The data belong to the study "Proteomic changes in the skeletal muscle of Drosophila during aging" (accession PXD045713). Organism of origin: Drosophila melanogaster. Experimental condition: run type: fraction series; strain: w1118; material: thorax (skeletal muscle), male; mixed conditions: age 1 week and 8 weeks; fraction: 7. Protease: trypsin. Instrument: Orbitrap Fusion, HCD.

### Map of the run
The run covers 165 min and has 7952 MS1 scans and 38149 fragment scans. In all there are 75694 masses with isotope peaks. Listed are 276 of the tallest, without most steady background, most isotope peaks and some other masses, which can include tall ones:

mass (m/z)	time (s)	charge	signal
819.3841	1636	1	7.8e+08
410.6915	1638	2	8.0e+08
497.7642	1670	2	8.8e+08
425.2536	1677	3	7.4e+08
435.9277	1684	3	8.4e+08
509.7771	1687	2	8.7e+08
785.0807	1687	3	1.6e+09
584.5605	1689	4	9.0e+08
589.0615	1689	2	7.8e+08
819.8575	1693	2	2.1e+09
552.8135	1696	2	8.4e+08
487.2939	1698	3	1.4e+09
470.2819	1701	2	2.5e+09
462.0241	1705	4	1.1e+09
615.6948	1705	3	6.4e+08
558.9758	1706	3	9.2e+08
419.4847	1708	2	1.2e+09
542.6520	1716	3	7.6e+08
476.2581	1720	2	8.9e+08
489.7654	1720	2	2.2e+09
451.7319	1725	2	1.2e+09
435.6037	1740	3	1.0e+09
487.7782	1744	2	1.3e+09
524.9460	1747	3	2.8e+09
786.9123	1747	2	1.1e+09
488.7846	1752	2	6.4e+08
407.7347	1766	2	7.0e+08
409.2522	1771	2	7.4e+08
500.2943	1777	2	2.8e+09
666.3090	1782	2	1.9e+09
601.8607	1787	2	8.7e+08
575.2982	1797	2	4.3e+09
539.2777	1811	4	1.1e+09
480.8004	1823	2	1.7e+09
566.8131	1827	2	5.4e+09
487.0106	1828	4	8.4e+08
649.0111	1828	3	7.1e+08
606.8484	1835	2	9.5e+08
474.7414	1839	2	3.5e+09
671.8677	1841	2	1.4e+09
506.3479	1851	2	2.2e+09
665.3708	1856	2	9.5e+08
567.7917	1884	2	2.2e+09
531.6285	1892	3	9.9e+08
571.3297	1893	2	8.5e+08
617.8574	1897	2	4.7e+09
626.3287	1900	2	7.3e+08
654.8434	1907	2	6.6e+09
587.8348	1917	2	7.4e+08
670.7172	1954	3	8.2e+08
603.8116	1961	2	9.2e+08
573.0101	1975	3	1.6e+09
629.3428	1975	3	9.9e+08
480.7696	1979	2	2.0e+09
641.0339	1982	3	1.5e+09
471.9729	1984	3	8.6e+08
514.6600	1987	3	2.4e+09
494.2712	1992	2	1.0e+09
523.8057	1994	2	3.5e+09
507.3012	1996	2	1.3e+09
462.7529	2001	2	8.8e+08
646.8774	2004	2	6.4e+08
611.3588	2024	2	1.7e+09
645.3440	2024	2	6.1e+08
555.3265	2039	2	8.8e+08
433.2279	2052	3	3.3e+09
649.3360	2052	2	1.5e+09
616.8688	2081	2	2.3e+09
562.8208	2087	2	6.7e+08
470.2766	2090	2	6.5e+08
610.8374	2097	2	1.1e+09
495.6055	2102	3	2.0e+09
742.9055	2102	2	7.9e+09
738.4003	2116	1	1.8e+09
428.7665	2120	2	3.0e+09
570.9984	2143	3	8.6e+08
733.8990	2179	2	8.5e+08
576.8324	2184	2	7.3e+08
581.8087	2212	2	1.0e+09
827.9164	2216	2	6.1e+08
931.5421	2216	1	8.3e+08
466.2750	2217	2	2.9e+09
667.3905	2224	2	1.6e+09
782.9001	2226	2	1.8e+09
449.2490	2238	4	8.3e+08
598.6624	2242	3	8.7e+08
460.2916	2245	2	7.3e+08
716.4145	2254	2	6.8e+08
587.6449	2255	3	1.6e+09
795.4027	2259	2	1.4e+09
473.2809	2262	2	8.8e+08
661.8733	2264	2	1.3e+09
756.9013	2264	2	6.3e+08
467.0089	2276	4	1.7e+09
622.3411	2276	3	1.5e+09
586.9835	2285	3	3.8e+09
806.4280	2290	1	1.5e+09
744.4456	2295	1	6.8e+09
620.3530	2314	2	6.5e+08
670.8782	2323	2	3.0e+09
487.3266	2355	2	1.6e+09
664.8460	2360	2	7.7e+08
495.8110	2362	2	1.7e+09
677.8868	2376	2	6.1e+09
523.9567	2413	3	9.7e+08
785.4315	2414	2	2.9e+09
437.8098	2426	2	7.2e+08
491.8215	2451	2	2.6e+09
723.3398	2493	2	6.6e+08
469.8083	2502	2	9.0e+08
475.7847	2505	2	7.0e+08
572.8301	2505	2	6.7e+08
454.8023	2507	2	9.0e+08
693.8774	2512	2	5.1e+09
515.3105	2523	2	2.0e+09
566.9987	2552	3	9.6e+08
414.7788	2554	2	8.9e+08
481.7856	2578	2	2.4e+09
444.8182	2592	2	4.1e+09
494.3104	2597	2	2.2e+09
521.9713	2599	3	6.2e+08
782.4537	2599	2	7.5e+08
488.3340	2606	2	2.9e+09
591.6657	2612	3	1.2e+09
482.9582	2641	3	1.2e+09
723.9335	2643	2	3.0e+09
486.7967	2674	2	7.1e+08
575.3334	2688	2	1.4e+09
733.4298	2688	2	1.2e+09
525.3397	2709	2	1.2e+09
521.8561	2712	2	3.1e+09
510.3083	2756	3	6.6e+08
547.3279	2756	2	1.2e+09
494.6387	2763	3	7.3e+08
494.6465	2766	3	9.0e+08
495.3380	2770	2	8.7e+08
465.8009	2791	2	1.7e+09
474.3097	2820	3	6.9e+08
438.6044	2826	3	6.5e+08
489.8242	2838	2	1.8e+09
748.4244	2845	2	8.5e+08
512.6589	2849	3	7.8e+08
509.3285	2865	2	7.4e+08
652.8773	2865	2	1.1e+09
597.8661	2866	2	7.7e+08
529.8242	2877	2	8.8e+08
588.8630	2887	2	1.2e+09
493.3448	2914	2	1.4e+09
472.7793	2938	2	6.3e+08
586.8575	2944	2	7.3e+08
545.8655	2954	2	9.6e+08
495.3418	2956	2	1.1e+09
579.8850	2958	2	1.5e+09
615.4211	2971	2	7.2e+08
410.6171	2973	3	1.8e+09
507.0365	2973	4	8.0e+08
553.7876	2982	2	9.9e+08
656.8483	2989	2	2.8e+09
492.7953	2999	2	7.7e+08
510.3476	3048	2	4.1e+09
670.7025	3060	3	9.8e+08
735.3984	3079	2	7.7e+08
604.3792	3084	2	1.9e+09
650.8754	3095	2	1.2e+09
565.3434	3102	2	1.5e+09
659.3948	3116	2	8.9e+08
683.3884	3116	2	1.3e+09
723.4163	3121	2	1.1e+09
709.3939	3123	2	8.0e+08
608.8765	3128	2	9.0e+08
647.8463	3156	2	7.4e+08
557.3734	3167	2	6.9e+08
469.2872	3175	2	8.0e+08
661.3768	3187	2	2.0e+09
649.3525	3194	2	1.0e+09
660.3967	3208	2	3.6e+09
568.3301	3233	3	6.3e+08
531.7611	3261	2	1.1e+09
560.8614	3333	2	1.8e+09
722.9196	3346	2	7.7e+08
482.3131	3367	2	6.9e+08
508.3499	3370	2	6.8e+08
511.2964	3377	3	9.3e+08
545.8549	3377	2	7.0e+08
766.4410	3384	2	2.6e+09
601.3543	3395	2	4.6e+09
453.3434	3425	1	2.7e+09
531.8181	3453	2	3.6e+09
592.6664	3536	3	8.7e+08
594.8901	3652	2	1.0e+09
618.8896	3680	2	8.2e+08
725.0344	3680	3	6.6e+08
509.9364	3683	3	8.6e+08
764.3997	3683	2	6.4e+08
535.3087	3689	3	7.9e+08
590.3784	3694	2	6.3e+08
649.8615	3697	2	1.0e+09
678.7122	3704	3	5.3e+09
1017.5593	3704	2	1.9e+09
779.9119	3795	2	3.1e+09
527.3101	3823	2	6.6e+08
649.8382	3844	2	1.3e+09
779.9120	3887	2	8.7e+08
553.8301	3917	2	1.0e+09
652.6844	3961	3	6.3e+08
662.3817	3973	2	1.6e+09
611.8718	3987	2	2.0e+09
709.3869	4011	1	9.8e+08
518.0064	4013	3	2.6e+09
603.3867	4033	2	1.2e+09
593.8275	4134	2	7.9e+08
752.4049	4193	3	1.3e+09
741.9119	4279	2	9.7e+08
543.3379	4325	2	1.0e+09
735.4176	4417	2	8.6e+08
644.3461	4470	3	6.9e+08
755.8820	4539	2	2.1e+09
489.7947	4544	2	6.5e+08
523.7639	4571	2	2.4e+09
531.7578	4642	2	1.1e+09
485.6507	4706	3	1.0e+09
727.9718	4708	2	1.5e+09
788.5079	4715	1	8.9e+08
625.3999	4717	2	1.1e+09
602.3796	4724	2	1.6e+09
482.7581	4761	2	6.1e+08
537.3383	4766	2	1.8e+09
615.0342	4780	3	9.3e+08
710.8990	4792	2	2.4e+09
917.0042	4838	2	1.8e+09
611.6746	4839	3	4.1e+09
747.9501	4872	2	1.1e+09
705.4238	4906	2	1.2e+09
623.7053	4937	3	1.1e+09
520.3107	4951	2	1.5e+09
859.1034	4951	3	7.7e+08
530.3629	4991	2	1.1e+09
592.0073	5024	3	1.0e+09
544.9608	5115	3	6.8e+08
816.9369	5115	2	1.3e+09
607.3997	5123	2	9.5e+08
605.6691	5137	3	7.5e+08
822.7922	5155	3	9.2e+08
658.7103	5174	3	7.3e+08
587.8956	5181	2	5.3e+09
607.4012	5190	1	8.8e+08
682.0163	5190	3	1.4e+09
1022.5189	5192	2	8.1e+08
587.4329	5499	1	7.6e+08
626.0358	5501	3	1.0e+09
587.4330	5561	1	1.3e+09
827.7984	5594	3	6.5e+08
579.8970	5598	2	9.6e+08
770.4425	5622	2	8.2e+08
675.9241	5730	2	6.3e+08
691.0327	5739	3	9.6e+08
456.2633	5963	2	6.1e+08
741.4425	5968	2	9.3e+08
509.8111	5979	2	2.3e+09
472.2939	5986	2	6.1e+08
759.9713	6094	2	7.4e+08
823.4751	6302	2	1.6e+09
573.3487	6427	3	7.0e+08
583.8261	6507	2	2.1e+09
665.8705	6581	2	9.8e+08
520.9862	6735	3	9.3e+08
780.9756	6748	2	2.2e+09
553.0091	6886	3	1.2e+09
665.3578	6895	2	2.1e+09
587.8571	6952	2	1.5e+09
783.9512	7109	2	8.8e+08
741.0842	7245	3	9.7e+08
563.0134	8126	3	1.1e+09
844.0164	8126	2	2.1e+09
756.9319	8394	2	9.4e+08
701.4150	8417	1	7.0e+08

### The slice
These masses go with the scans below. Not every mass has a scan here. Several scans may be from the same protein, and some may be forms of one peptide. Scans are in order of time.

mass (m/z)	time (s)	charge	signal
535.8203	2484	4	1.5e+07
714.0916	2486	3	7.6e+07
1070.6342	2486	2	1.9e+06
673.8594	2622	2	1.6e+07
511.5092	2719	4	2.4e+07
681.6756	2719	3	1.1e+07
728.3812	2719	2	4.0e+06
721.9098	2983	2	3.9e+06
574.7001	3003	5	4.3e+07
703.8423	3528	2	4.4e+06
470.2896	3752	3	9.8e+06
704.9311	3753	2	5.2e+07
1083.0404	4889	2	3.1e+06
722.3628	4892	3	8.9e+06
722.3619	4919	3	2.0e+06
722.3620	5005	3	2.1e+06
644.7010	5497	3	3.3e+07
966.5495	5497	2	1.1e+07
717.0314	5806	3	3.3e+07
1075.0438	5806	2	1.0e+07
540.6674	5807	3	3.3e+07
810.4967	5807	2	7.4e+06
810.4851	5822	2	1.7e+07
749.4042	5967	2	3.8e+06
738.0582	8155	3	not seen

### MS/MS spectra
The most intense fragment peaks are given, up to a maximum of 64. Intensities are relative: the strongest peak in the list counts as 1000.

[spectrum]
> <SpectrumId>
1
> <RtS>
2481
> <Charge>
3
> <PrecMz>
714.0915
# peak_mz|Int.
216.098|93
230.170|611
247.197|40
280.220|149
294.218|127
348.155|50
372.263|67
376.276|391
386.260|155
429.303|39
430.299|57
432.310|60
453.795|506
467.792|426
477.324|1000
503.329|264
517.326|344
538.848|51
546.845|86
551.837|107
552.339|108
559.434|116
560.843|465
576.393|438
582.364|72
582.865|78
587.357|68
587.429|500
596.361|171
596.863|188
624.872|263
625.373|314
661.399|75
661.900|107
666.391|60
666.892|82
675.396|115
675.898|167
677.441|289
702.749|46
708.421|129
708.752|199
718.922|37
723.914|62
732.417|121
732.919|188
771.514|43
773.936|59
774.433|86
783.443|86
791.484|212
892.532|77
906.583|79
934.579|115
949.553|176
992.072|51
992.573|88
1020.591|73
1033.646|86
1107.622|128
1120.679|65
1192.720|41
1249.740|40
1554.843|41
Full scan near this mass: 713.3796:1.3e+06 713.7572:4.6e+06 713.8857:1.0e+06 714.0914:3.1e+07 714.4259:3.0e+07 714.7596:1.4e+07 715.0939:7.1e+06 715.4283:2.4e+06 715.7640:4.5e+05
Ions assigned: 376.276: y1; 477.324: y2; 576.393: y3; 677.441: y4; 791.484: y5; 892.532: y6; 949.553: y7; 1020.591: y8; 1107.622: y9; 587.429: b1; 294.218: b1^2; 771.514: b3; 386.260: b3^2; 934.579: b4; 467.792: b4^2; 1033.646: b5; 517.326: b5^2; 1120.679: b6; 560.843: b6^2; 596.361: b7^2; 624.872: b8^2; 675.396: b9^2; 732.417: b10^2; 551.837: b6-H2O^2; 587.357: b7-H2O^2; 666.391: b9-H2O^2; 773.936: b11-H2O^2; 774.433: b11-NH3^2; 559.434: a1; 906.583: a4; 708.421: p-NH3^3; 216.098: TN internal; 348.155: PSY internal; 230.170: tag ion; 552.339: b6-H2O^2 13C; 596.863: b7^2 13C; 625.373: b8^2 13C; 666.892: b9-H2O^2 13C; 675.898: b9^2 13C; 708.752: p-NH3^3 13C; 732.919: b10^2 13C
Peptide candidates:
  (+229.16)-K(+229.16)PSYVSAGTNTVTK(+229.16) - near certain

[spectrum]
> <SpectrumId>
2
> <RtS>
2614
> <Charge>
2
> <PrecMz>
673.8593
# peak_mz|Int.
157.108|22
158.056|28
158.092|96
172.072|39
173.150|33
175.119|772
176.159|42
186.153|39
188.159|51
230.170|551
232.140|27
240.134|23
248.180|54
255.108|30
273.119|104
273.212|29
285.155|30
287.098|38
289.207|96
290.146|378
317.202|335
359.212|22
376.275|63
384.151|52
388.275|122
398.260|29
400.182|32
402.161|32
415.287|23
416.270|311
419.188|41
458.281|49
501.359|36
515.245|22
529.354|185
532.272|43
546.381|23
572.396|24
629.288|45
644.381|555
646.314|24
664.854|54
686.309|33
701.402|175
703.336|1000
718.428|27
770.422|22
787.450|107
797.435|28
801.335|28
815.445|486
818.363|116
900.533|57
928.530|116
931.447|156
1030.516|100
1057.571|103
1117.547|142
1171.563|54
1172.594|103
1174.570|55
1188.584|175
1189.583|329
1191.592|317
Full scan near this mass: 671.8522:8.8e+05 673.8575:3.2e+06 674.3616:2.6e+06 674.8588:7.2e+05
Ions assigned: 175.119: y1; 290.146: y2; 419.188: y3; 532.272: y4; 646.314: y5; 703.336: y6; 818.363: y7; 931.447: y8; 1030.516: y9; 317.202: b1; 416.270: b2; 529.354: b3; 644.381: b4; 701.402: b5; 815.445: b6; 928.530: b7; 1057.571: b8; 1172.594: b9; 157.108: y1-H2O; 158.092: y1-NH3; 273.119: y2-NH3; 402.161: y3-NH3; 515.245: y4-NH3; 629.288: y5-NH3; 686.309: y6-NH3; 801.335: y7-NH3; 398.260: b2-H2O; 797.435: b6-H2O; 289.207: a1; 388.275: a2; 501.359: a3; 787.450: a6; 900.533: a7; 664.854: p-H2O^2; 172.072: GN internal; 285.155: GNL internal; 287.098: DGN internal; 400.182: LDGN internal; 230.170: tag ion
Peptide candidates:
  (+229.16)-SVLDGNLEDR - near certain

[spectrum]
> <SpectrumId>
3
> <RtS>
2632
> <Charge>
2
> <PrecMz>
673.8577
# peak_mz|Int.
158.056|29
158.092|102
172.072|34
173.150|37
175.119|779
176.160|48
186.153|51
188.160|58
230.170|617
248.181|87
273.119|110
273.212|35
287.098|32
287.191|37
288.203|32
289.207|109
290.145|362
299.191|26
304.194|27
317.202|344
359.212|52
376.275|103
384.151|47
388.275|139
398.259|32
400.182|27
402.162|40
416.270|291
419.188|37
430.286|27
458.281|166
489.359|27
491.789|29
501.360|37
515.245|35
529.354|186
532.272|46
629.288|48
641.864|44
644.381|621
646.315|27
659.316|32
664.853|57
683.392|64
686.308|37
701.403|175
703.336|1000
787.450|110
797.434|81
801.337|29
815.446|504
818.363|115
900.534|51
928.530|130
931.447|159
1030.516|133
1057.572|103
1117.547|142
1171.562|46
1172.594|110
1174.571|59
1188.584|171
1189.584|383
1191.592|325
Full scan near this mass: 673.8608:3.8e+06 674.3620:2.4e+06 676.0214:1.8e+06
The same precursor as scan 2 and at about the same time. Shared peaks include that scan's y2, y3, y4, y5, y6, y7, y8 and y9.
Ions assigned: 175.119: y1; 290.145: y2; 419.188: y3; 532.272: y4; 646.315: y5; 703.336: y6; 818.363: y7; 931.447: y8; 1030.516: y9; 317.202: b1; 416.270: b2; 529.354: b3; 644.381: b4; 701.403: b5; 815.446: b6; 928.530: b7; 1057.572: b8; 1172.594: b9; 158.092: y1-NH3; 273.119: y2-NH3; 402.162: y3-NH3; 515.245: y4-NH3; 629.288: y5-NH3; 686.308: y6-NH3; 801.337: y7-NH3; 398.259: b2-H2O; 683.392: b5-H2O; 797.434: b6-H2O; 289.207: a1; 388.275: a2; 501.360: a3; 787.450: a6; 900.534: a7; 664.853: p-H2O^2; 172.072: GN internal; 287.098: DGN internal; 400.182: LDGN internal; 230.170: tag ion
Peptide candidates:
  (+229.16)-SVLDGNLEDR - near certain

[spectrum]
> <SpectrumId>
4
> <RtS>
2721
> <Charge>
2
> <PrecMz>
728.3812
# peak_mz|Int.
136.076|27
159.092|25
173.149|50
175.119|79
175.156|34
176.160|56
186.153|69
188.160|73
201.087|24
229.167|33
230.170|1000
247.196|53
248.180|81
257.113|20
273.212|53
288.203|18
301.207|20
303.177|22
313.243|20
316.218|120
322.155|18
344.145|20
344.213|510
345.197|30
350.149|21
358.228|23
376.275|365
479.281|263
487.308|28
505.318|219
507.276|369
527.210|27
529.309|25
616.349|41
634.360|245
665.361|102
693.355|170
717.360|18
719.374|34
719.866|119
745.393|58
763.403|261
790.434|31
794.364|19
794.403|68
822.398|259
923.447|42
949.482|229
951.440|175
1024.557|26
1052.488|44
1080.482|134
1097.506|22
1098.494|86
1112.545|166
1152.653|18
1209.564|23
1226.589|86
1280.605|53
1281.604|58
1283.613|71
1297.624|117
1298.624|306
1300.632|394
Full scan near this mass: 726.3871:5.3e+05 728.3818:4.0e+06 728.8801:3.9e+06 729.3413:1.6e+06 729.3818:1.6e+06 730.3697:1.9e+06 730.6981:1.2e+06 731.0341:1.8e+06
Ions assigned: 376.275: y1; 505.318: y2; 634.360: y3; 763.403: y4; 949.482: y5; 1112.545: y6; 344.213: b1; 507.276: b2; 693.355: b3; 822.398: b4; 951.440: b5; 1080.482: b6; 487.308: y2-H2O; 616.349: y3-H2O; 745.393: y4-H2O; 316.218: a1; 479.281: a2; 665.361: a3; 794.403: a4; 923.447: a5; 1052.488: a6; 719.374: p-H2O^2; 719.866: p-NH3^2; 322.155: YW-CO internal; 350.149: YW internal; 136.076: imm Y; 159.092: imm W; 230.170: tag ion
Peptide candidates:
  (+229.16)-NYWEEEK(+229.16) - near certain

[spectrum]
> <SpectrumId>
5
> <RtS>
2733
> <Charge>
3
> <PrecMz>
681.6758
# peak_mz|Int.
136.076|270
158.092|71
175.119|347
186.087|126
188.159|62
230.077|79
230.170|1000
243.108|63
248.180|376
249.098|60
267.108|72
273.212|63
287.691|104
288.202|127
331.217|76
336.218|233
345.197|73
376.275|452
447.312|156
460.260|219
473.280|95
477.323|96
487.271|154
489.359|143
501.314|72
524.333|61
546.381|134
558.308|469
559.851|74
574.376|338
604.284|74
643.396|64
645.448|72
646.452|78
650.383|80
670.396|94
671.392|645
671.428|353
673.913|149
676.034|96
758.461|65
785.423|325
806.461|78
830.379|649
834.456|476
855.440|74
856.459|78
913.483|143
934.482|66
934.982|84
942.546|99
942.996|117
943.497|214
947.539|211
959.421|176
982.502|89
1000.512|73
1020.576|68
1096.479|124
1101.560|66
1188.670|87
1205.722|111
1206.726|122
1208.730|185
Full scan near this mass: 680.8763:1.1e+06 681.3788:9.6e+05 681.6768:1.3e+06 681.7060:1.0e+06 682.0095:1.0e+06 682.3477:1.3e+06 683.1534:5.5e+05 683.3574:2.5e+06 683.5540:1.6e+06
Ions assigned: 175.119: y1; 604.284: y4; 830.379: y6; 959.421: y7; 1096.479: y8; 345.197: b1; 487.271: b3; 558.308: b4; 671.392: b5; 834.456: b6; 947.539: b7; 158.092: y1-NH3; 643.396: a5; 806.461: a6; 136.076: imm Y; 230.170: tag ion
Peptide candidates:
  (+229.16)-DAAALYLHEPEEYHR - near certain

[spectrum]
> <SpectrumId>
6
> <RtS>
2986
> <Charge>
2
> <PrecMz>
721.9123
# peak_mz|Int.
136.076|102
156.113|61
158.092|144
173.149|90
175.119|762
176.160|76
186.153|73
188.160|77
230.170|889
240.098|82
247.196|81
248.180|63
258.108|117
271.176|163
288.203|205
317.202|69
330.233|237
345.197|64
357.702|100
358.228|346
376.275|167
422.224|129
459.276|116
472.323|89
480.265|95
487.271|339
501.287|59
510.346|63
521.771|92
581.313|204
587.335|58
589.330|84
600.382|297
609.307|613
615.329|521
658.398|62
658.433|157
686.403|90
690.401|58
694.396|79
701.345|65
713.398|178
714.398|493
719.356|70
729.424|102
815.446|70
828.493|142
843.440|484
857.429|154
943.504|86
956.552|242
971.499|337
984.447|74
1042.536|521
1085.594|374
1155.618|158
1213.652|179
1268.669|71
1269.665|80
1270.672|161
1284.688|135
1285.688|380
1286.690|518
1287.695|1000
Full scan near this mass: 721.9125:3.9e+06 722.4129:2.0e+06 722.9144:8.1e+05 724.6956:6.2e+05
Ions assigned: 175.119: y1; 288.203: y2; 472.323: y4; 600.382: y5; 729.424: y6; 828.493: y7; 956.552: y8; 1085.594: y9; 358.228: b1; 487.271: b2; 615.329: b3; 714.398: b4; 843.440: b5; 971.499: b6; 1042.536: b7; 1155.618: b8; 158.092: y1-NH3; 271.176: y2-NH3; 330.233: a1; 459.276: a2; 587.335: a3; 686.403: a4; 815.446: a5; 943.504: a6; 713.398: p-NH3^2; 240.098: EQ-H2O internal; 258.108: EQ internal; 230.170: tag ion
Peptide candidates:
  (+229.16)-QEQVEQAILR - near certain

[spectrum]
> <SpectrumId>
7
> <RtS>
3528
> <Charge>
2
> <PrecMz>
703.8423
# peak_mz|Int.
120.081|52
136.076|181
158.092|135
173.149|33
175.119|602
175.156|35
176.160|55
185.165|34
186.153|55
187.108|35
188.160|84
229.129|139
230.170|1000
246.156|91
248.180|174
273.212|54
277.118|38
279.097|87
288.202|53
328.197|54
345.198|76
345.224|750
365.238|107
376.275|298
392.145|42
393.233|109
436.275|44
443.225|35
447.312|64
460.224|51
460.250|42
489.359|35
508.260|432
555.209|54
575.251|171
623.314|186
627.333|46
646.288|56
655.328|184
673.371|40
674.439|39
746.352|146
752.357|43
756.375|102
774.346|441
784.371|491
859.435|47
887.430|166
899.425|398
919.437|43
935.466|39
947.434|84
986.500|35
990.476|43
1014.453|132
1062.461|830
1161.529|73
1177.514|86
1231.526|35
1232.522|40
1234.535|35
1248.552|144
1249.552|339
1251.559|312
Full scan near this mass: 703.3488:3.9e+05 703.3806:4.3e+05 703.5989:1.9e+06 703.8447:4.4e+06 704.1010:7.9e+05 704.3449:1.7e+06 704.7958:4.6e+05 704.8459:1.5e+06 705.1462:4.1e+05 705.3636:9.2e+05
Ions assigned: 175.119: y1; 246.156: y2; 345.224: y3; 460.250: y4; 623.314: y5; 752.357: y6; 899.425: y7; 1014.453: y8; 393.233: b1; 508.260: b2; 655.328: b3; 784.371: b4; 947.434: b5; 1062.461: b6; 1161.529: b7; 158.092: y1-NH3; 229.129: y2-NH3; 328.197: y3-NH3; 443.225: y4-NH3; 365.238: a1; 627.333: a3; 756.375: a4; 919.437: a5; 277.118: FE internal; 279.097: YD internal; 392.145: DFE internal; 555.209: DFEY internal; 120.081: imm F; 136.076: imm Y; 230.170: tag ion
Peptide candidates:
  (+229.16)-YDFEYDVAR - near certain

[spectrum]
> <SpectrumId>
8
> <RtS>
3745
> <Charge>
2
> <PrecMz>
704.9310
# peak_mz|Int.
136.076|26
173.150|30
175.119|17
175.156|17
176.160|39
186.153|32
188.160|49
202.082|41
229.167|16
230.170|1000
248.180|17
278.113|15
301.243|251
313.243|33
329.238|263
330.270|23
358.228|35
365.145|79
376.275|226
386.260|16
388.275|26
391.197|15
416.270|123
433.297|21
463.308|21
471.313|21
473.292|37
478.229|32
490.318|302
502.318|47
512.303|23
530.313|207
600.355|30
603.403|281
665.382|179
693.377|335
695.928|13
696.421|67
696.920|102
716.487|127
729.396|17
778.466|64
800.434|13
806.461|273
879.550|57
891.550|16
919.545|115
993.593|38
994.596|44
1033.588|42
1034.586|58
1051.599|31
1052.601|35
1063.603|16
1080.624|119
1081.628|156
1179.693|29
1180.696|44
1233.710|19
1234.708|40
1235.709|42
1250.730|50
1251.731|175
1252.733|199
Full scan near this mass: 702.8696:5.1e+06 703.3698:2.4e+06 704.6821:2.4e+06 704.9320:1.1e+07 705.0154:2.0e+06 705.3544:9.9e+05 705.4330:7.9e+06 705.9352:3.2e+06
Ions assigned: 376.275: y1; 490.318: y2; 603.403: y3; 716.487: y4; 879.550: y5; 993.593: y6; 1080.624: y7; 329.238: b1; 416.270: b2; 530.313: b3; 693.377: b4; 806.461: b5; 919.545: b6; 1033.588: b7; 473.292: y2-NH3; 1063.603: y7-NH3; 512.303: b3-H2O; 301.243: a1; 388.275: a2; 502.318: a3; 665.382: a4; 778.466: a5; 891.550: a6; 695.928: p-H2O^2; 696.421: p-NH3^2; 202.082: SN internal; 278.113: NY internal; 365.145: SNY internal; 391.197: NYI internal; 478.229: SNYI internal; 136.076: imm Y; 230.170: tag ion; 696.920: p-NH3^2 13C; 994.596: y6 13C; 1081.628: y7 13C
Peptide candidates:
  (+229.16)-VSNYIINK(+229.16) - near certain

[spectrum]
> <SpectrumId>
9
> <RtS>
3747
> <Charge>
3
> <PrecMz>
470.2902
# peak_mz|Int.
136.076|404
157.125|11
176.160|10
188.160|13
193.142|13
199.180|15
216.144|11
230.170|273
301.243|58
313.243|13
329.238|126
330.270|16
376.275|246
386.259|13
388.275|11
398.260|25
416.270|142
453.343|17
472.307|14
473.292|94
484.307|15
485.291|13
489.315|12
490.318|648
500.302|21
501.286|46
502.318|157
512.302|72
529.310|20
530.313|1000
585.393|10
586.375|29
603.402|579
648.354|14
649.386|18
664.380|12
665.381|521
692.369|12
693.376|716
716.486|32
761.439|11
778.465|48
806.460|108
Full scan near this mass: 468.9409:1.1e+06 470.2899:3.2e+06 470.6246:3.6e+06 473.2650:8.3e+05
Same neutral mass as scan 8, in a different charge state and at about the same time. The peaks in common include that scan's b2, b3, b4, b5, y1, y2, y3 and y4.
Ions assigned: 376.275: y1; 490.318: y2; 603.402: y3; 716.486: y4; 329.238: b1; 416.270: b2; 530.313: b3; 693.376: b4; 806.460: b5; 472.307: y2-H2O; 473.292: y2-NH3; 585.393: y3-H2O; 586.375: y3-NH3; 398.260: b2-H2O; 512.302: b3-H2O; 301.243: a1; 388.275: a2; 502.318: a3; 665.381: a4; 778.465: a5; 136.076: imm Y; 230.170: tag ion
Peptide candidates:
  (+229.16)-VSNYIINK(+229.16) - near certain

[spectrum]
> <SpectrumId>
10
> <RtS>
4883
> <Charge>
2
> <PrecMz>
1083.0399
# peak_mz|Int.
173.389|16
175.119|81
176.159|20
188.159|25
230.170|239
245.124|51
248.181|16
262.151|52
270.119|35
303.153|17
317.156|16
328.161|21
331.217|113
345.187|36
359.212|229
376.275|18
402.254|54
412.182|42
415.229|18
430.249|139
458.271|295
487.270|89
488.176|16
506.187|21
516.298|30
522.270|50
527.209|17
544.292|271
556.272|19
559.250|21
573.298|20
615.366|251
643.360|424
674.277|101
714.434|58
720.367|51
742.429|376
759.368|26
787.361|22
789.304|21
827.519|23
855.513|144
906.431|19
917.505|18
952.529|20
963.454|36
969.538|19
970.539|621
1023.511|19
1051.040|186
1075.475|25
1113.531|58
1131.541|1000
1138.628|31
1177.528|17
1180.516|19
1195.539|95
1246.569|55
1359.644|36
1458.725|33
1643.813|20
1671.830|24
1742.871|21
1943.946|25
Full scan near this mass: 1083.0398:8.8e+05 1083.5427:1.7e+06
Ions assigned: 175.119: y1; 262.151: y2; 522.270: y4; 1195.539: y11; 359.212: b1; 430.249: b2; 487.270: b3; 544.292: b4; 643.360: b5; 742.429: b6; 855.513: b7; 970.539: b8; 1138.628: b10; 1643.813: b15; 245.124: y2-NH3; 345.187: y3-CH4SO; 458.271: y4-CH4SO; 573.298: y5-CH4SO; 720.367: y6-CH4SO; 906.431: y8-CH4SO; 963.454: y9-CH4SO; 1131.541: y11-CH4SO; 1177.528: y11-H2O; 1246.569: y12-CH4SO; 1359.644: y13-CH4SO; 1458.725: y14-CH4SO; 1671.830: y17-CH4SO; 1742.871: y18-CH4SO; 952.529: b8-H2O; 331.217: a1; 402.254: a2; 516.298: a4; 615.366: a5; 714.434: a6; 827.519: a7; 1051.040: p-CH4SO^2; 412.182: PAGGE internal; 559.250: PAGGEF internal; 230.170: tag ion
Peptide candidates:
  (+229.16)-EAGGVVIDPAGGEFDIM(+15.99)SR - near certain

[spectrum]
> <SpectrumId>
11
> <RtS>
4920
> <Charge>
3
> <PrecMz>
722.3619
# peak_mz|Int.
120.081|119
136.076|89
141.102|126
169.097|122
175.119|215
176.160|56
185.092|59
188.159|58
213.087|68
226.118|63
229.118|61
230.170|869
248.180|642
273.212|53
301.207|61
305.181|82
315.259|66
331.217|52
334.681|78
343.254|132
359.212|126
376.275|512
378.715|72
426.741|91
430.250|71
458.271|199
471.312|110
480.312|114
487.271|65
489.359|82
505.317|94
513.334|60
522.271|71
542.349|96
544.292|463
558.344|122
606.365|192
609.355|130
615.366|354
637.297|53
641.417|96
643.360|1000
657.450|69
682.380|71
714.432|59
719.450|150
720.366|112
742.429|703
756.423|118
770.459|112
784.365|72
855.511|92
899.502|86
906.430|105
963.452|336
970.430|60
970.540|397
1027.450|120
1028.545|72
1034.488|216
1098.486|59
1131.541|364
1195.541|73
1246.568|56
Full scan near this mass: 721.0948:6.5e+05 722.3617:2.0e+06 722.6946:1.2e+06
The same neutral mass as scan 10, in a different charge state. The peaks in common include scan 10's b4, b5, b6, b7, b8, y1, y4 and y11.
Ions assigned: 175.119: y1; 522.271: y4; 637.297: y5; 784.365: y6; 970.430: y8; 1027.450: y9; 1098.486: y10; 1195.541: y11; 359.212: b1; 430.250: b2; 487.271: b3; 544.292: b4; 643.360: b5; 742.429: b6; 855.511: b7; 970.540: b8; 458.271: y4-CH4SO; 720.366: y6-CH4SO; 906.430: y8-CH4SO; 963.452: y9-CH4SO; 1034.488: y10-CH4SO; 1131.541: y11-CH4SO; 1246.568: y12-CH4SO; 331.217: a1; 615.366: a5; 714.432: a6; 226.118: PAG internal; 120.081: imm F; 230.170: tag ion
Peptide candidates:
  (+229.16)-EAGGVVIDPAGGEFDIM(+15.99)SR - near certain

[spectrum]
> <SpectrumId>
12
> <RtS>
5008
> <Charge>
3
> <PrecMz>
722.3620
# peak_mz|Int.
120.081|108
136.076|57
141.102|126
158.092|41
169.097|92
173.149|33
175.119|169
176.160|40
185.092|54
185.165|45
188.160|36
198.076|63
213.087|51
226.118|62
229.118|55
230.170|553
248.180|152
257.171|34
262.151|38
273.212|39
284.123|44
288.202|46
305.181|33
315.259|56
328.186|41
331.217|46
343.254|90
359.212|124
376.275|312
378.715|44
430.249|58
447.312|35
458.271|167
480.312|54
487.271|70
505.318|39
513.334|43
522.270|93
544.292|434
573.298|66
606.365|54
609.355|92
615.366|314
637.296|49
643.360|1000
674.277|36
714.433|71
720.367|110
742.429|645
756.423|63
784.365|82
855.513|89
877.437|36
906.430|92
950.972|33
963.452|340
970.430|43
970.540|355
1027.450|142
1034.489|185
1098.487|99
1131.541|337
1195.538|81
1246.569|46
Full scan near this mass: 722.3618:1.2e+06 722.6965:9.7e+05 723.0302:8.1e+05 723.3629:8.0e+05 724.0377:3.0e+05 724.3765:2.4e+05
The same precursor as scan 11. Shared peaks include that scan's y1, y4, y5, y6, y8, y9, y10 and y11.
Ions assigned: 175.119: y1; 262.151: y2; 522.270: y4; 637.296: y5; 784.365: y6; 970.430: y8; 1027.450: y9; 1098.487: y10; 1195.538: y11; 359.212: b1; 430.249: b2; 487.271: b3; 544.292: b4; 643.360: b5; 742.429: b6; 855.513: b7; 970.540: b8; 158.092: y1-NH3; 458.271: y4-CH4SO; 573.298: y5-CH4SO; 720.367: y6-CH4SO; 906.430: y8-CH4SO; 963.452: y9-CH4SO; 1034.489: y10-CH4SO; 1131.541: y11-CH4SO; 1246.569: y12-CH4SO; 331.217: a1; 615.366: a5; 714.433: a6; 141.102: PA-CO internal; 169.097: PA internal; 185.092: DP-CO internal; 213.087: DP internal; 226.118: PAG internal; 229.118: ID internal; 284.123: DPA internal; 328.186: VID internal; 120.081: imm F; 230.170: tag ion
Peptide candidates:
  (+229.16)-EAGGVVIDPAGGEFDIM(+15.99)SR - near certain

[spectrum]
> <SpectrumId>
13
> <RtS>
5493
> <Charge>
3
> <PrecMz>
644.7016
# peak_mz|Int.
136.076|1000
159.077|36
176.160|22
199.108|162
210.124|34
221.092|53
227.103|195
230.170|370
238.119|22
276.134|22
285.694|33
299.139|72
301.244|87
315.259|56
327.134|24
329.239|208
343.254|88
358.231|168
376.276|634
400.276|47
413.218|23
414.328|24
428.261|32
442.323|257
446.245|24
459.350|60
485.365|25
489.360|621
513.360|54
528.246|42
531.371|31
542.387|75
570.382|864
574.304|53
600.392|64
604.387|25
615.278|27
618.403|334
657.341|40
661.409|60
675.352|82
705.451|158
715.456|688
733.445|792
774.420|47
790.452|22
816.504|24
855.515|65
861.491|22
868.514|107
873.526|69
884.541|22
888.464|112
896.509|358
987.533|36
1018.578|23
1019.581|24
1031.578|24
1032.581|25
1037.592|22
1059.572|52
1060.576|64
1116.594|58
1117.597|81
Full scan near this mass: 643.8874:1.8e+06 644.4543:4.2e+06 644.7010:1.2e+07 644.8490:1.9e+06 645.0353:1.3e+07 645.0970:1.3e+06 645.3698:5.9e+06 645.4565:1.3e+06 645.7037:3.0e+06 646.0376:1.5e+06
Ions assigned: 376.276: y1; 489.360: y2; 618.403: y3; 715.456: y4; 358.231: y4^2; 816.504: y5; 873.526: y6; 329.239: b1; 442.323: b2; 570.382: b3; 733.445: b4; 896.509: b5; 1059.572: b6; 1116.594: b7; 600.392: y3-H2O; 855.515: y6-H2O; 428.261: y6-H2O^2; 1018.578: y7-H2O; 301.244: a1; 414.328: a2; 542.387: a3; 705.451: a4; 868.514: a5; 1031.578: a6; 159.077: GT internal; 199.108: TP internal; 221.092: YG internal; 227.103: PE internal; 299.139: YY-CO internal; 327.134: YY internal; 136.076: imm Y; 230.170: tag ion; 1019.581: y7-H2O 13C; 1032.581: a6 13C; 1060.576: b6 13C; 1117.597: b7 13C
Peptide candidates:
  (+229.16)-VLQYYYGTPEIK(+229.16) - near certain

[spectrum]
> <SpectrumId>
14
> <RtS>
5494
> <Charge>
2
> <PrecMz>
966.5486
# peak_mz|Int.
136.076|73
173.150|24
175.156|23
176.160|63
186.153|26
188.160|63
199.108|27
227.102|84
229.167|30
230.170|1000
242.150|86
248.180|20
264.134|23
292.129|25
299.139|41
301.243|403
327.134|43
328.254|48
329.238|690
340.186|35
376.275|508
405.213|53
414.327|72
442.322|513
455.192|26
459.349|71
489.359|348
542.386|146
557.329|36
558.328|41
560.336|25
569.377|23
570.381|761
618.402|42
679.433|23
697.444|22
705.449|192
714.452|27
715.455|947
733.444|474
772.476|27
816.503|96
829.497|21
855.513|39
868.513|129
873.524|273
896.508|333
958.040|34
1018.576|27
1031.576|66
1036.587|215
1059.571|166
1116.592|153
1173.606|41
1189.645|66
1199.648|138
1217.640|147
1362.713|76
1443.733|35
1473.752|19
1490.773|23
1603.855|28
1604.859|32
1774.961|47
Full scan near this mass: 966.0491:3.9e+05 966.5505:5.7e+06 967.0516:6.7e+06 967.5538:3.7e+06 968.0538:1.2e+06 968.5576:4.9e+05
The same neutral mass as scan 13, at another charge and at about the same time. Recurring here: scan 13's b6, b7, y1, y2, y3, y4, y5 and y6.
Ions assigned: 376.275: y1; 489.359: y2; 618.402: y3; 715.455: y4; 816.503: y5; 873.524: y6; 1036.587: y7; 1199.648: y8; 1362.713: y9; 1490.773: y10; 1603.855: y11; 329.238: b1; 442.322: b2; 570.381: b3; 733.444: b4; 896.508: b5; 1059.571: b6; 1116.592: b7; 1217.640: b8; 1443.733: b10; 697.444: y4-H2O; 855.513: y6-H2O; 1018.576: y7-H2O; 1473.752: y10-NH3; 301.243: a1; 414.327: a2; 542.386: a3; 705.449: a4; 868.513: a5; 1031.576: a6; 1189.645: a8; 958.040: p-NH3^2; 199.108: TP internal; 227.102: PE internal; 242.150: LQ internal; 264.134: QY-CO internal; 292.129: QY internal; 299.139: YY-CO internal; 327.134: YY internal; 340.186: PEI internal; 405.213: LQY internal; 455.192: QYY internal; 136.076: imm Y; 230.170: tag ion; 1604.859: y11 13C
Peptide candidates:
  (+229.16)-VLQYYYGTPEIK(+229.16) - near certain

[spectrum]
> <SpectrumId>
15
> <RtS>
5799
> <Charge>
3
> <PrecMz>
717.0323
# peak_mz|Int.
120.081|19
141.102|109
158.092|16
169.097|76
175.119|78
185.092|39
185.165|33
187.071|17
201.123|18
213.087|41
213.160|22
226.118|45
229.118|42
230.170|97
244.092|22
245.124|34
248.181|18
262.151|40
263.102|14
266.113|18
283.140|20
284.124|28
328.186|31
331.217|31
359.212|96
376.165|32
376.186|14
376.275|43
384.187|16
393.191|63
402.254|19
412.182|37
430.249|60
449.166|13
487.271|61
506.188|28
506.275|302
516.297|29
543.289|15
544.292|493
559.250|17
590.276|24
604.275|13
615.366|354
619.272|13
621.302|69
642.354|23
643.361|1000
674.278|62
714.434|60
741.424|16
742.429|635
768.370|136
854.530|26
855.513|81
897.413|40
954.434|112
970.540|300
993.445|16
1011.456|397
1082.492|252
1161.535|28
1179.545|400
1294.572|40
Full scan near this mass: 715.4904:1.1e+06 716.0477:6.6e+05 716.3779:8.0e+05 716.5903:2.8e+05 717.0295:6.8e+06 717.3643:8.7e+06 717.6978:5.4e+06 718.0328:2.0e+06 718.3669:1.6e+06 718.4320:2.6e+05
Relative to scan 11, this peptide measures about 15.99 Da lighter. The peaks in common include that scan's b2, b3, b4, b5, b6, b7, b8 and y1. Shifted by that mass: scan 11's y4 to 506.275, y5 to 621.302, y6 to 768.370, y8 to 954.434, y9 to 1011.456.
Ions assigned: 175.119: y1; 262.151: y2; 393.191: y3; 506.275: y4; 621.302: y5; 768.370: y6; 897.413: y7; 954.434: y8; 1011.456: y9; 1082.492: y10; 1179.545: y11; 590.276: y11^2; 1294.572: y12; 359.212: b1; 430.249: b2; 487.271: b3; 544.292: b4; 643.361: b5; 742.429: b6; 855.513: b7; 970.540: b8; 158.092: y1-NH3; 245.124: y2-NH3; 376.165: y3-NH3; 604.275: y5-NH3; 993.445: y9-H2O; 1161.535: y11-H2O; 331.217: a1; 402.254: a2; 516.297: a4; 615.366: a5; 714.434: a6; 141.102: PA-CO internal; 169.097: PA internal; 185.092: DP-CO internal; 185.165: VI-CO internal; 187.071: GE internal; 201.123: ID-CO internal; 213.087: DP internal; 213.160: VI internal; 226.118: PAG internal; 229.118: ID internal; 244.092: GGE internal; 263.102: FD internal; 283.140: PAGG internal; 284.124: DPA internal; 328.186: VID internal; 376.186: FDI internal; 412.182: PAGGE internal; 449.166: GEFD internal; 559.250: PAGGEF internal; 120.081: imm F; 230.170: tag ion
Peptide candidates:
  (+229.16)-EAGGVVIDPAGGEFDIMSR - near certain

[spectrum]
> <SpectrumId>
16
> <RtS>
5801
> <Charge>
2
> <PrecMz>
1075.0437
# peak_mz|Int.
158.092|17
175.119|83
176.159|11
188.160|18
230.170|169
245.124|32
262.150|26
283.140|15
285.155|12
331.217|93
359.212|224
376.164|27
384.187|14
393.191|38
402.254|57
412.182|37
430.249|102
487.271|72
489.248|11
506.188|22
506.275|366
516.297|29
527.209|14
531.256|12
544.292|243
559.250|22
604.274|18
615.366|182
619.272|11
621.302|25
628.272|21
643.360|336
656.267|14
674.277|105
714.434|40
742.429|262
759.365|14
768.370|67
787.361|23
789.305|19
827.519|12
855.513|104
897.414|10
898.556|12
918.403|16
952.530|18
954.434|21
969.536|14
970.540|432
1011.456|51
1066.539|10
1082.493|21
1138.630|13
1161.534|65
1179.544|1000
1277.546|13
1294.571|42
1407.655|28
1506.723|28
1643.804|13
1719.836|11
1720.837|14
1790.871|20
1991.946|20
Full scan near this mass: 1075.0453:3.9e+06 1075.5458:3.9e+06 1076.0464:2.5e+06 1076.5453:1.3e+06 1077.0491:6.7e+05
Same neutral mass as scan 15, in a different charge state and at about the same time. Shared peaks include that scan's y5, y6, y7, y8, y9, y10, y11 and y12.
Ions assigned: 175.119: y1; 262.150: y2; 393.191: y3; 506.275: y4; 621.302: y5; 768.370: y6; 897.414: y7; 954.434: y8; 1011.456: y9; 1082.493: y10; 1179.544: y11; 1294.571: y12; 1407.655: y13; 1506.723: y14; 1719.836: y17; 1790.871: y18; 359.212: b1; 430.249: b2; 487.271: b3; 544.292: b4; 643.360: b5; 742.429: b6; 855.513: b7; 970.540: b8; 1138.630: b10; 1643.804: b15; 158.092: y1-NH3; 245.124: y2-NH3; 376.164: y3-NH3; 489.248: y4-NH3; 604.274: y5-NH3; 1161.534: y11-H2O; 1277.546: y12-NH3; 952.530: b8-H2O; 331.217: a1; 402.254: a2; 516.297: a4; 615.366: a5; 714.434: a6; 827.519: a7; 1066.539: p-NH3^2; 283.140: PAGG internal; 285.155: AGGV internal; 412.182: PAGGE internal; 559.250: PAGGEF internal; 230.170: tag ion; 1720.837: y17 13C
Peptide candidates:
  (+229.16)-EAGGVVIDPAGGEFDIMSR - near certain

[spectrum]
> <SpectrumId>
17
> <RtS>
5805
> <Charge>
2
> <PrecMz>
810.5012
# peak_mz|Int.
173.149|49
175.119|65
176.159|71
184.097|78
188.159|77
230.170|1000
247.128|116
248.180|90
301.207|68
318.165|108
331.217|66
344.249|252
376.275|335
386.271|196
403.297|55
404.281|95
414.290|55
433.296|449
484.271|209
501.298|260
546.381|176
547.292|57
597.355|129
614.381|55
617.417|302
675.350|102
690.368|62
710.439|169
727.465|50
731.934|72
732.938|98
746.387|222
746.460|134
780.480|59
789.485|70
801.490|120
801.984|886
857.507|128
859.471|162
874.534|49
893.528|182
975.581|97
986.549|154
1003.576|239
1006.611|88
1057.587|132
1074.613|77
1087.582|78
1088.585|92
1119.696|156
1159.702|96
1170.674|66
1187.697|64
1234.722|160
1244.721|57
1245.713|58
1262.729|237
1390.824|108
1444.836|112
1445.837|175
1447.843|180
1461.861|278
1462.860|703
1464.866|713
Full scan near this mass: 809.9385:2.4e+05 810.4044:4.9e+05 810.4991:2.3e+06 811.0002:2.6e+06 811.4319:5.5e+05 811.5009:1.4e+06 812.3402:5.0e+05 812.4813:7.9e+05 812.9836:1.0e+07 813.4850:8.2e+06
Ions assigned: 376.275: y1; 433.296: y2; 546.381: y3; 617.417: y4; 746.460: y5; 893.528: y6; 1006.611: y7; 1119.696: y8; 1234.722: y9; 386.271: b1; 501.298: b2; 614.381: b3; 727.465: b4; 874.534: b5; 1003.576: b6; 1074.613: b7; 1187.697: b8; 1244.721: b9; 484.271: b2-NH3; 597.355: b3-NH3; 710.439: b4-NH3; 857.507: b5-NH3; 986.549: b6-NH3; 1057.587: b7-NH3; 1170.674: b8-NH3; 975.581: a6; 1159.702: a8; 801.490: p-H2O^2; 801.984: p-NH3^2; 230.170: tag ion
Peptide candidates:
  (+229.16)-RDLLFEALGK(+229.16) - near certain

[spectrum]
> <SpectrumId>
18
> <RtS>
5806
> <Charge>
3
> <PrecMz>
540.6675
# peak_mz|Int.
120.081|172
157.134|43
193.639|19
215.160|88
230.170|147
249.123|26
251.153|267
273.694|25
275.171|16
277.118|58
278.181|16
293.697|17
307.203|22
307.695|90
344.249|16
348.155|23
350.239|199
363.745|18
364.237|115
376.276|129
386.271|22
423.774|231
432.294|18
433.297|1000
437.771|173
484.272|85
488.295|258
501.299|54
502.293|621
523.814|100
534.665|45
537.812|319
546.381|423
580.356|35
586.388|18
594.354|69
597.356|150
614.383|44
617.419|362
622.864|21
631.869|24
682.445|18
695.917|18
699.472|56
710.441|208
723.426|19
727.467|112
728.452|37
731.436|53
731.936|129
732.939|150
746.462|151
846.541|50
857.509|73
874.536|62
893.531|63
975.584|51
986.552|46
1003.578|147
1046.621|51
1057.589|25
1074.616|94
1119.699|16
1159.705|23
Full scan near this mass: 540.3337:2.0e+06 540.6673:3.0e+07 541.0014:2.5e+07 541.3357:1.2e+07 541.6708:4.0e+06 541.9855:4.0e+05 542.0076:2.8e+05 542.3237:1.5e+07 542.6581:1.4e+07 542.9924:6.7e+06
Same neutral mass as scan 17, in a different charge state and at about the same time. Shared peaks include that scan's b7, y1, y2, y3, y4, y5, y6 and y8.
Ions assigned: 376.276: y1; 433.297: y2; 546.381: y3; 273.694: y3^2; 617.419: y4; 746.462: y5; 893.531: y6; 1119.699: y8; 386.271: b1; 193.639: b1^2; 501.299: b2; 251.153: b2^2; 614.383: b3; 307.695: b3^2; 727.467: b4; 364.237: b4^2; 874.536: b5; 437.771: b5^2; 1003.578: b6; 502.293: b6^2; 1074.616: b7; 537.812: b7^2; 594.354: b8^2; 622.864: b9^2; 728.452: y5-H2O; 484.272: b2-NH3; 597.356: b3-NH3; 710.441: b4-NH3; 857.509: b5-NH3; 986.552: b6-NH3; 1057.589: b7-NH3; 586.388: a3; 699.472: a4; 846.541: a5; 975.584: a6; 1046.621: a7; 534.665: p-H2O^3; 249.123: FE-CO internal; 277.118: FE internal; 348.155: FEA internal; 120.081: imm F; 230.170: tag ion
Peptide candidates:
  (+229.16)-RDLLFEALGK(+229.16) - near certain

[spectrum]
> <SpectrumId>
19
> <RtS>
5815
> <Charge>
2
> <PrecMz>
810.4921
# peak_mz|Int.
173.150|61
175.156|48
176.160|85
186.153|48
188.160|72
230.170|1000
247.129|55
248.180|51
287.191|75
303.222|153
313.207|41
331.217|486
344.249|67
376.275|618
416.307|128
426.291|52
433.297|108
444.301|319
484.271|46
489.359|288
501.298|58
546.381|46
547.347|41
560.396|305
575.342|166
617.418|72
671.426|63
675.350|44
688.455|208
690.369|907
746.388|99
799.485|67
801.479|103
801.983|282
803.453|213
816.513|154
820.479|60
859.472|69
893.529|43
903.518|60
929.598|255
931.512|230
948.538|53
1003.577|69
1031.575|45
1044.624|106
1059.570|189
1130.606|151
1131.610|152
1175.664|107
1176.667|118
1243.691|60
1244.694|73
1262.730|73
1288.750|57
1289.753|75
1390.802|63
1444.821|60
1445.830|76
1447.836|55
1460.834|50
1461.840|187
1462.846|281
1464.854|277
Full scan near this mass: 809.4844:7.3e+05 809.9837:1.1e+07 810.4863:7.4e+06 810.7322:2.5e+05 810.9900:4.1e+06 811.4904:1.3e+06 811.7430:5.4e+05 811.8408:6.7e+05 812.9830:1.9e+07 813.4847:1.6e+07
Ions assigned: 376.275: y1; 489.359: y2; 560.396: y3; 688.455: y4; 816.513: y5; 929.598: y6; 1044.624: y7; 1175.664: y8; 1288.750: y9; 331.217: b1; 444.301: b2; 575.342: b3; 690.369: b4; 803.453: b5; 931.512: b6; 1059.570: b7; 1130.606: b8; 1243.691: b9; 671.426: y4-NH3; 799.485: y5-NH3; 426.291: b2-H2O; 303.222: a1; 416.307: a2; 547.347: a3; 903.518: a6; 1031.575: a7; 230.170: tag ion; 1131.610: b8 13C; 1176.667: y8 13C; 1244.694: b9 13C; 1289.753: y9 13C
Peptide candidates:
  (+229.16)-TIMDLQQALK(+229.16) selected as M+1 - very likely

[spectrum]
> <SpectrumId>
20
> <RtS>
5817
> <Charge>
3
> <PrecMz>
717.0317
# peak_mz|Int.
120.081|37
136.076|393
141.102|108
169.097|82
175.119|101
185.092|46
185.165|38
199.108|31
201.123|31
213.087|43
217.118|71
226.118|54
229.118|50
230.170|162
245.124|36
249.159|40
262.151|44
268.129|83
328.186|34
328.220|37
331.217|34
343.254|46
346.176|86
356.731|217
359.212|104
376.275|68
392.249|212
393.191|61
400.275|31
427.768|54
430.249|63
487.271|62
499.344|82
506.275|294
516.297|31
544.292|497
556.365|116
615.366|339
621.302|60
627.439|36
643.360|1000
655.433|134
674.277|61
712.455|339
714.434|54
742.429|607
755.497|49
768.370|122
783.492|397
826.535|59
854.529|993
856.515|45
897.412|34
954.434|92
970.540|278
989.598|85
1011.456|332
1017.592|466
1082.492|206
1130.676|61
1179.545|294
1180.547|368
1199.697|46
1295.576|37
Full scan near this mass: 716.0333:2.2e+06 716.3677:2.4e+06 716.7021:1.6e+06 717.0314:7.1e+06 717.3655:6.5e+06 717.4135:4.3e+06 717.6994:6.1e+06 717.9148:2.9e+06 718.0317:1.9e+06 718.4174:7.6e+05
Same neutral mass as scan 16, in a different charge state and at about the same time. Shared peaks include that scan's y4, y5, y6, y7, y8, y9, y10 and y11.
Ions assigned: 175.119: y1; 262.151: y2; 393.191: y3; 506.275: y4; 621.302: y5; 768.370: y6; 897.412: y7; 954.434: y8; 1011.456: y9; 1082.492: y10; 1179.545: y11; 359.212: b1; 430.249: b2; 487.271: b3; 544.292: b4; 643.360: b5; 742.429: b6; 970.540: b8; 245.124: y2-NH3; 331.217: a1; 516.297: a4; 615.366: a5; 714.434: a6; 141.102: PA-CO internal; 169.097: PA internal; 185.092: DP-CO internal; 201.123: ID-CO internal; 213.087: DP internal; 226.118: PAG internal; 229.118: ID internal; 328.186: VID internal; 120.081: imm F; 230.170: tag ion; 1180.547: y11 13C
Peptide candidates:
  (+229.16)-EAGGVVIDPAGGEFDIMSR - near certain

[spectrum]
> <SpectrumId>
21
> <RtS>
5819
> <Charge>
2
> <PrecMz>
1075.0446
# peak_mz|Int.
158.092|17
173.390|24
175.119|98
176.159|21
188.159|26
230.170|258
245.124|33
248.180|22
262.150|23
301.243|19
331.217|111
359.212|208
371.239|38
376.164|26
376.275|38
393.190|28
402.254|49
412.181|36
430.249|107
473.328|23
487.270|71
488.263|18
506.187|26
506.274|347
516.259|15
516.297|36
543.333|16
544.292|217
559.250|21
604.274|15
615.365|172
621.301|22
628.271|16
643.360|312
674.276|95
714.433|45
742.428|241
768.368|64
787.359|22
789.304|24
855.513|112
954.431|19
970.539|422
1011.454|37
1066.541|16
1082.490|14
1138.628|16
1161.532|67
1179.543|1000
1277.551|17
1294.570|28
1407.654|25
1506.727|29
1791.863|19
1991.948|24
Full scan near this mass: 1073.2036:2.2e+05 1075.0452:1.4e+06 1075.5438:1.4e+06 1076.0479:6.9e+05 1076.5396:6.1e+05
The same neutral mass as scan 15, in a different charge state and at about the same time. Shared peaks include scan 15's y4, y5, y6, y8, y9, y10, y11 and y12.
Ions assigned: 175.119: y1; 262.150: y2; 393.190: y3; 506.274: y4; 621.301: y5; 768.368: y6; 954.431: y8; 1011.454: y9; 1082.490: y10; 1179.543: y11; 1294.570: y12; 1407.654: y13; 1506.727: y14; 359.212: b1; 430.249: b2; 487.270: b3; 544.292: b4; 643.360: b5; 742.428: b6; 855.513: b7; 970.539: b8; 1138.628: b10; 158.092: y1-NH3; 245.124: y2-NH3; 376.164: y3-NH3; 488.263: y4-H2O; 604.274: y5-NH3; 1161.532: y11-H2O; 1277.551: y12-NH3; 331.217: a1; 402.254: a2; 516.297: a4; 615.365: a5; 714.433: a6; 412.181: PAGGE internal; 559.250: PAGGEF internal; 230.170: tag ion
Peptide candidates:
  (+229.16)-EAGGVVIDPAGGEFDIMSR - near certain

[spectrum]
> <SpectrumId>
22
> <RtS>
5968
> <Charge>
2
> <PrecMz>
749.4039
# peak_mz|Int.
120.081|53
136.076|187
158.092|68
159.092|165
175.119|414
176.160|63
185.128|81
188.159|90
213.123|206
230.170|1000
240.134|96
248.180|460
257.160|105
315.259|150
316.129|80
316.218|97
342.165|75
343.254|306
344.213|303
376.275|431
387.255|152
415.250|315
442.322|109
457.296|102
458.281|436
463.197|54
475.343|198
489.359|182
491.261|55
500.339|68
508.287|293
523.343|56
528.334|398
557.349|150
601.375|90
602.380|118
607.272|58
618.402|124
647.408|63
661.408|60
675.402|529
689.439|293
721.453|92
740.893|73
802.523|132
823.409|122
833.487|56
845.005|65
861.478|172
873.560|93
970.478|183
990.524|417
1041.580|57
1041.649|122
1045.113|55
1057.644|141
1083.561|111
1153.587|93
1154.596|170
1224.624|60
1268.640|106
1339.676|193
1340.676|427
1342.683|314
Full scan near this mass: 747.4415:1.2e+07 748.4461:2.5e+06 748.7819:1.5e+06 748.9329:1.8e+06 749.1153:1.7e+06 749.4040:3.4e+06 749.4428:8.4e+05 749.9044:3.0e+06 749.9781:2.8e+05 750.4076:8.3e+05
Ions assigned: 175.119: y1; 508.287: y4; 823.409: y6; 970.478: y7; 1083.561: y8; 1154.596: y9; 344.213: b1; 415.250: b2; 528.334: b3; 675.402: b4; 861.478: b5; 990.524: b6; 1153.587: b7; 1224.624: b8; 158.092: y1-NH3; 257.160: y2-NH3; 491.261: y4-NH3; 316.218: a1; 387.255: a2; 500.339: a3; 647.408: a4; 833.487: a5; 740.893: p-NH3^2; 463.197: FWE internal; 120.081: imm F; 136.076: imm Y; 159.092: imm W; 230.170: tag ion
Peptide candidates:
  (+229.16)-NALFWEYAVR - near certain

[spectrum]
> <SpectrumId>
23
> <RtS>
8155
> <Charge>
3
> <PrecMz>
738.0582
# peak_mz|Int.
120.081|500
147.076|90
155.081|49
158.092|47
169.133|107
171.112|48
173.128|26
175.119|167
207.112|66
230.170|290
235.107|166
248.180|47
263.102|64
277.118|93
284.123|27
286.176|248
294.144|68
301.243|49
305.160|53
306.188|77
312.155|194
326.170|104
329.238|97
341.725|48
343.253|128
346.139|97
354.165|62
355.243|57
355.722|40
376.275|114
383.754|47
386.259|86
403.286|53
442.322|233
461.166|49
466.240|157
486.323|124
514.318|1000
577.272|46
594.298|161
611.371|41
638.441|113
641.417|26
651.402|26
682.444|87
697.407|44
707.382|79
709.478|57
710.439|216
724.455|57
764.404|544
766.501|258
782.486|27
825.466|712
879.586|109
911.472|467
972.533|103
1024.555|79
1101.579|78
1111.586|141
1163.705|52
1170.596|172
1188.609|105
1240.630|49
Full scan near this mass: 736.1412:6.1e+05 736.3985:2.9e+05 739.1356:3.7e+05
Ions assigned: 175.119: y1; 466.240: y4; 594.298: y5; 707.382: y6; 764.404: y7; 911.472: y8; 1024.555: y9; 1111.586: y10; 1240.630: y11; 329.238: b1; 386.259: b2; 514.318: b3; 611.371: b4; 710.439: b5; 825.466: b6; 972.533: b7; 1101.579: b8; 1188.609: b9; 158.092: y1-NH3; 305.160: y2-NH3; 577.272: y5-NH3; 1170.596: b9-H2O; 301.243: a1; 486.323: a3; 682.444: a5; 171.112: GL internal; 207.112: SF-CO internal; 235.107: SF internal; 263.102: DF internal; 277.118: FE internal; 312.155: PVD internal; 120.081: imm F; 230.170: tag ion
Peptide candidates:
  (+229.16)-VGQPVDFESLFGLQGSFR - near certain

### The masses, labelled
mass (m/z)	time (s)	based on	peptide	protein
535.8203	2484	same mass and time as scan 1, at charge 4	(+229.16)-K(+229.16)PSYVSAGTNTVTK(+229.16)	RpL7A
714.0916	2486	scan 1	(+229.16)-K(+229.16)PSYVSAGTNTVTK(+229.16)	RpL7A
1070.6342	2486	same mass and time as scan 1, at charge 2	(+229.16)-K(+229.16)PSYVSAGTNTVTK(+229.16)	RpL7A
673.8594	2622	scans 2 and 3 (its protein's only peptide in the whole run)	(+229.16)-SVLDGNLEDR	MTOR-associated protein MEAK7 (Q9VM22) (rests on one peptide)
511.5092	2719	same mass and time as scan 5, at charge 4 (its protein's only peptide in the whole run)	(+229.16)-DAAALYLHEPEEYHR	UbcE2H (rests on one peptide)
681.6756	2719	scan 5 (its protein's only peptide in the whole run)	(+229.16)-DAAALYLHEPEEYHR	UbcE2H (rests on one peptide)
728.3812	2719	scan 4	(+229.16)-NYWEEEK(+229.16)	RE21492p (A8E768)
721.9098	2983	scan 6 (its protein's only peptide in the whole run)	(+229.16)-QEQVEQAILR	mRpS18C (rests on one peptide)
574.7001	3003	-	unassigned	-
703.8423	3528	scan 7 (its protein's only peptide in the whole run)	(+229.16)-YDFEYDVAR	wupA-RB (rests on one peptide)
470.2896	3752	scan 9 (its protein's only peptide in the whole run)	(+229.16)-VSNYIINK(+229.16)	Crk (rests on one peptide)
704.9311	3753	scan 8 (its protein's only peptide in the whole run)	(+229.16)-VSNYIINK(+229.16)	Crk (rests on one peptide)
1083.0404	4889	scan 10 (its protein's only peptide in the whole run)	(+229.16)-EAGGVVIDPAGGEFDIM(+15.99)SR	Inositol-1-monophosphatase (Q7KTW5) (rests on one peptide)
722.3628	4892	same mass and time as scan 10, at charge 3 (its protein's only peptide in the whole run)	(+229.16)-EAGGVVIDPAGGEFDIM(+15.99)SR	Inositol-1-monophosphatase (Q7KTW5) (rests on one peptide)
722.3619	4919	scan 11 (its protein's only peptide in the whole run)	(+229.16)-EAGGVVIDPAGGEFDIM(+15.99)SR	Inositol-1-monophosphatase (Q7KTW5) (rests on one peptide)
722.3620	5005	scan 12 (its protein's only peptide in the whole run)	(+229.16)-EAGGVVIDPAGGEFDIM(+15.99)SR	Inositol-1-monophosphatase (Q7KTW5) (rests on one peptide)
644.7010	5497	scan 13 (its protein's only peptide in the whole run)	(+229.16)-VLQYYYGTPEIK(+229.16)	hdly (rests on one peptide)
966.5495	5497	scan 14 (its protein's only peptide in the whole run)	(+229.16)-VLQYYYGTPEIK(+229.16)	hdly (rests on one peptide)
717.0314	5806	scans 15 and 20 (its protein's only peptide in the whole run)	(+229.16)-EAGGVVIDPAGGEFDIMSR	Inositol-1-monophosphatase (Q7KTW5) (rests on one peptide)
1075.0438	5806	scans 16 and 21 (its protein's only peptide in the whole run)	(+229.16)-EAGGVVIDPAGGEFDIMSR	Inositol-1-monophosphatase (Q7KTW5) (rests on one peptide)
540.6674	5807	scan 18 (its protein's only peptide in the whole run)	(+229.16)-RDLLFEALGK(+229.16)	beta-PheRS (rests on one peptide)
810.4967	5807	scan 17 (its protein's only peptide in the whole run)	(+229.16)-RDLLFEALGK(+229.16)	beta-PheRS (rests on one peptide)
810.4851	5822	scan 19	(+229.16)-TIMDLQQALK(+229.16) selected as M+1	brp
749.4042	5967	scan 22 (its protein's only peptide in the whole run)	(+229.16)-NALFWEYAVR	GH17693p (D3DME7) (rests on one peptide)
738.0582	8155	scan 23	(+229.16)-VGQPVDFESLFGLQGSFR	RE21492p (A8E768)

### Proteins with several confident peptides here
- Scans 4 and 23: 2 peptides of RE21492p (CG1211, A8E768). These scans cover residues 283-289 and 299-316 of its 321 residues.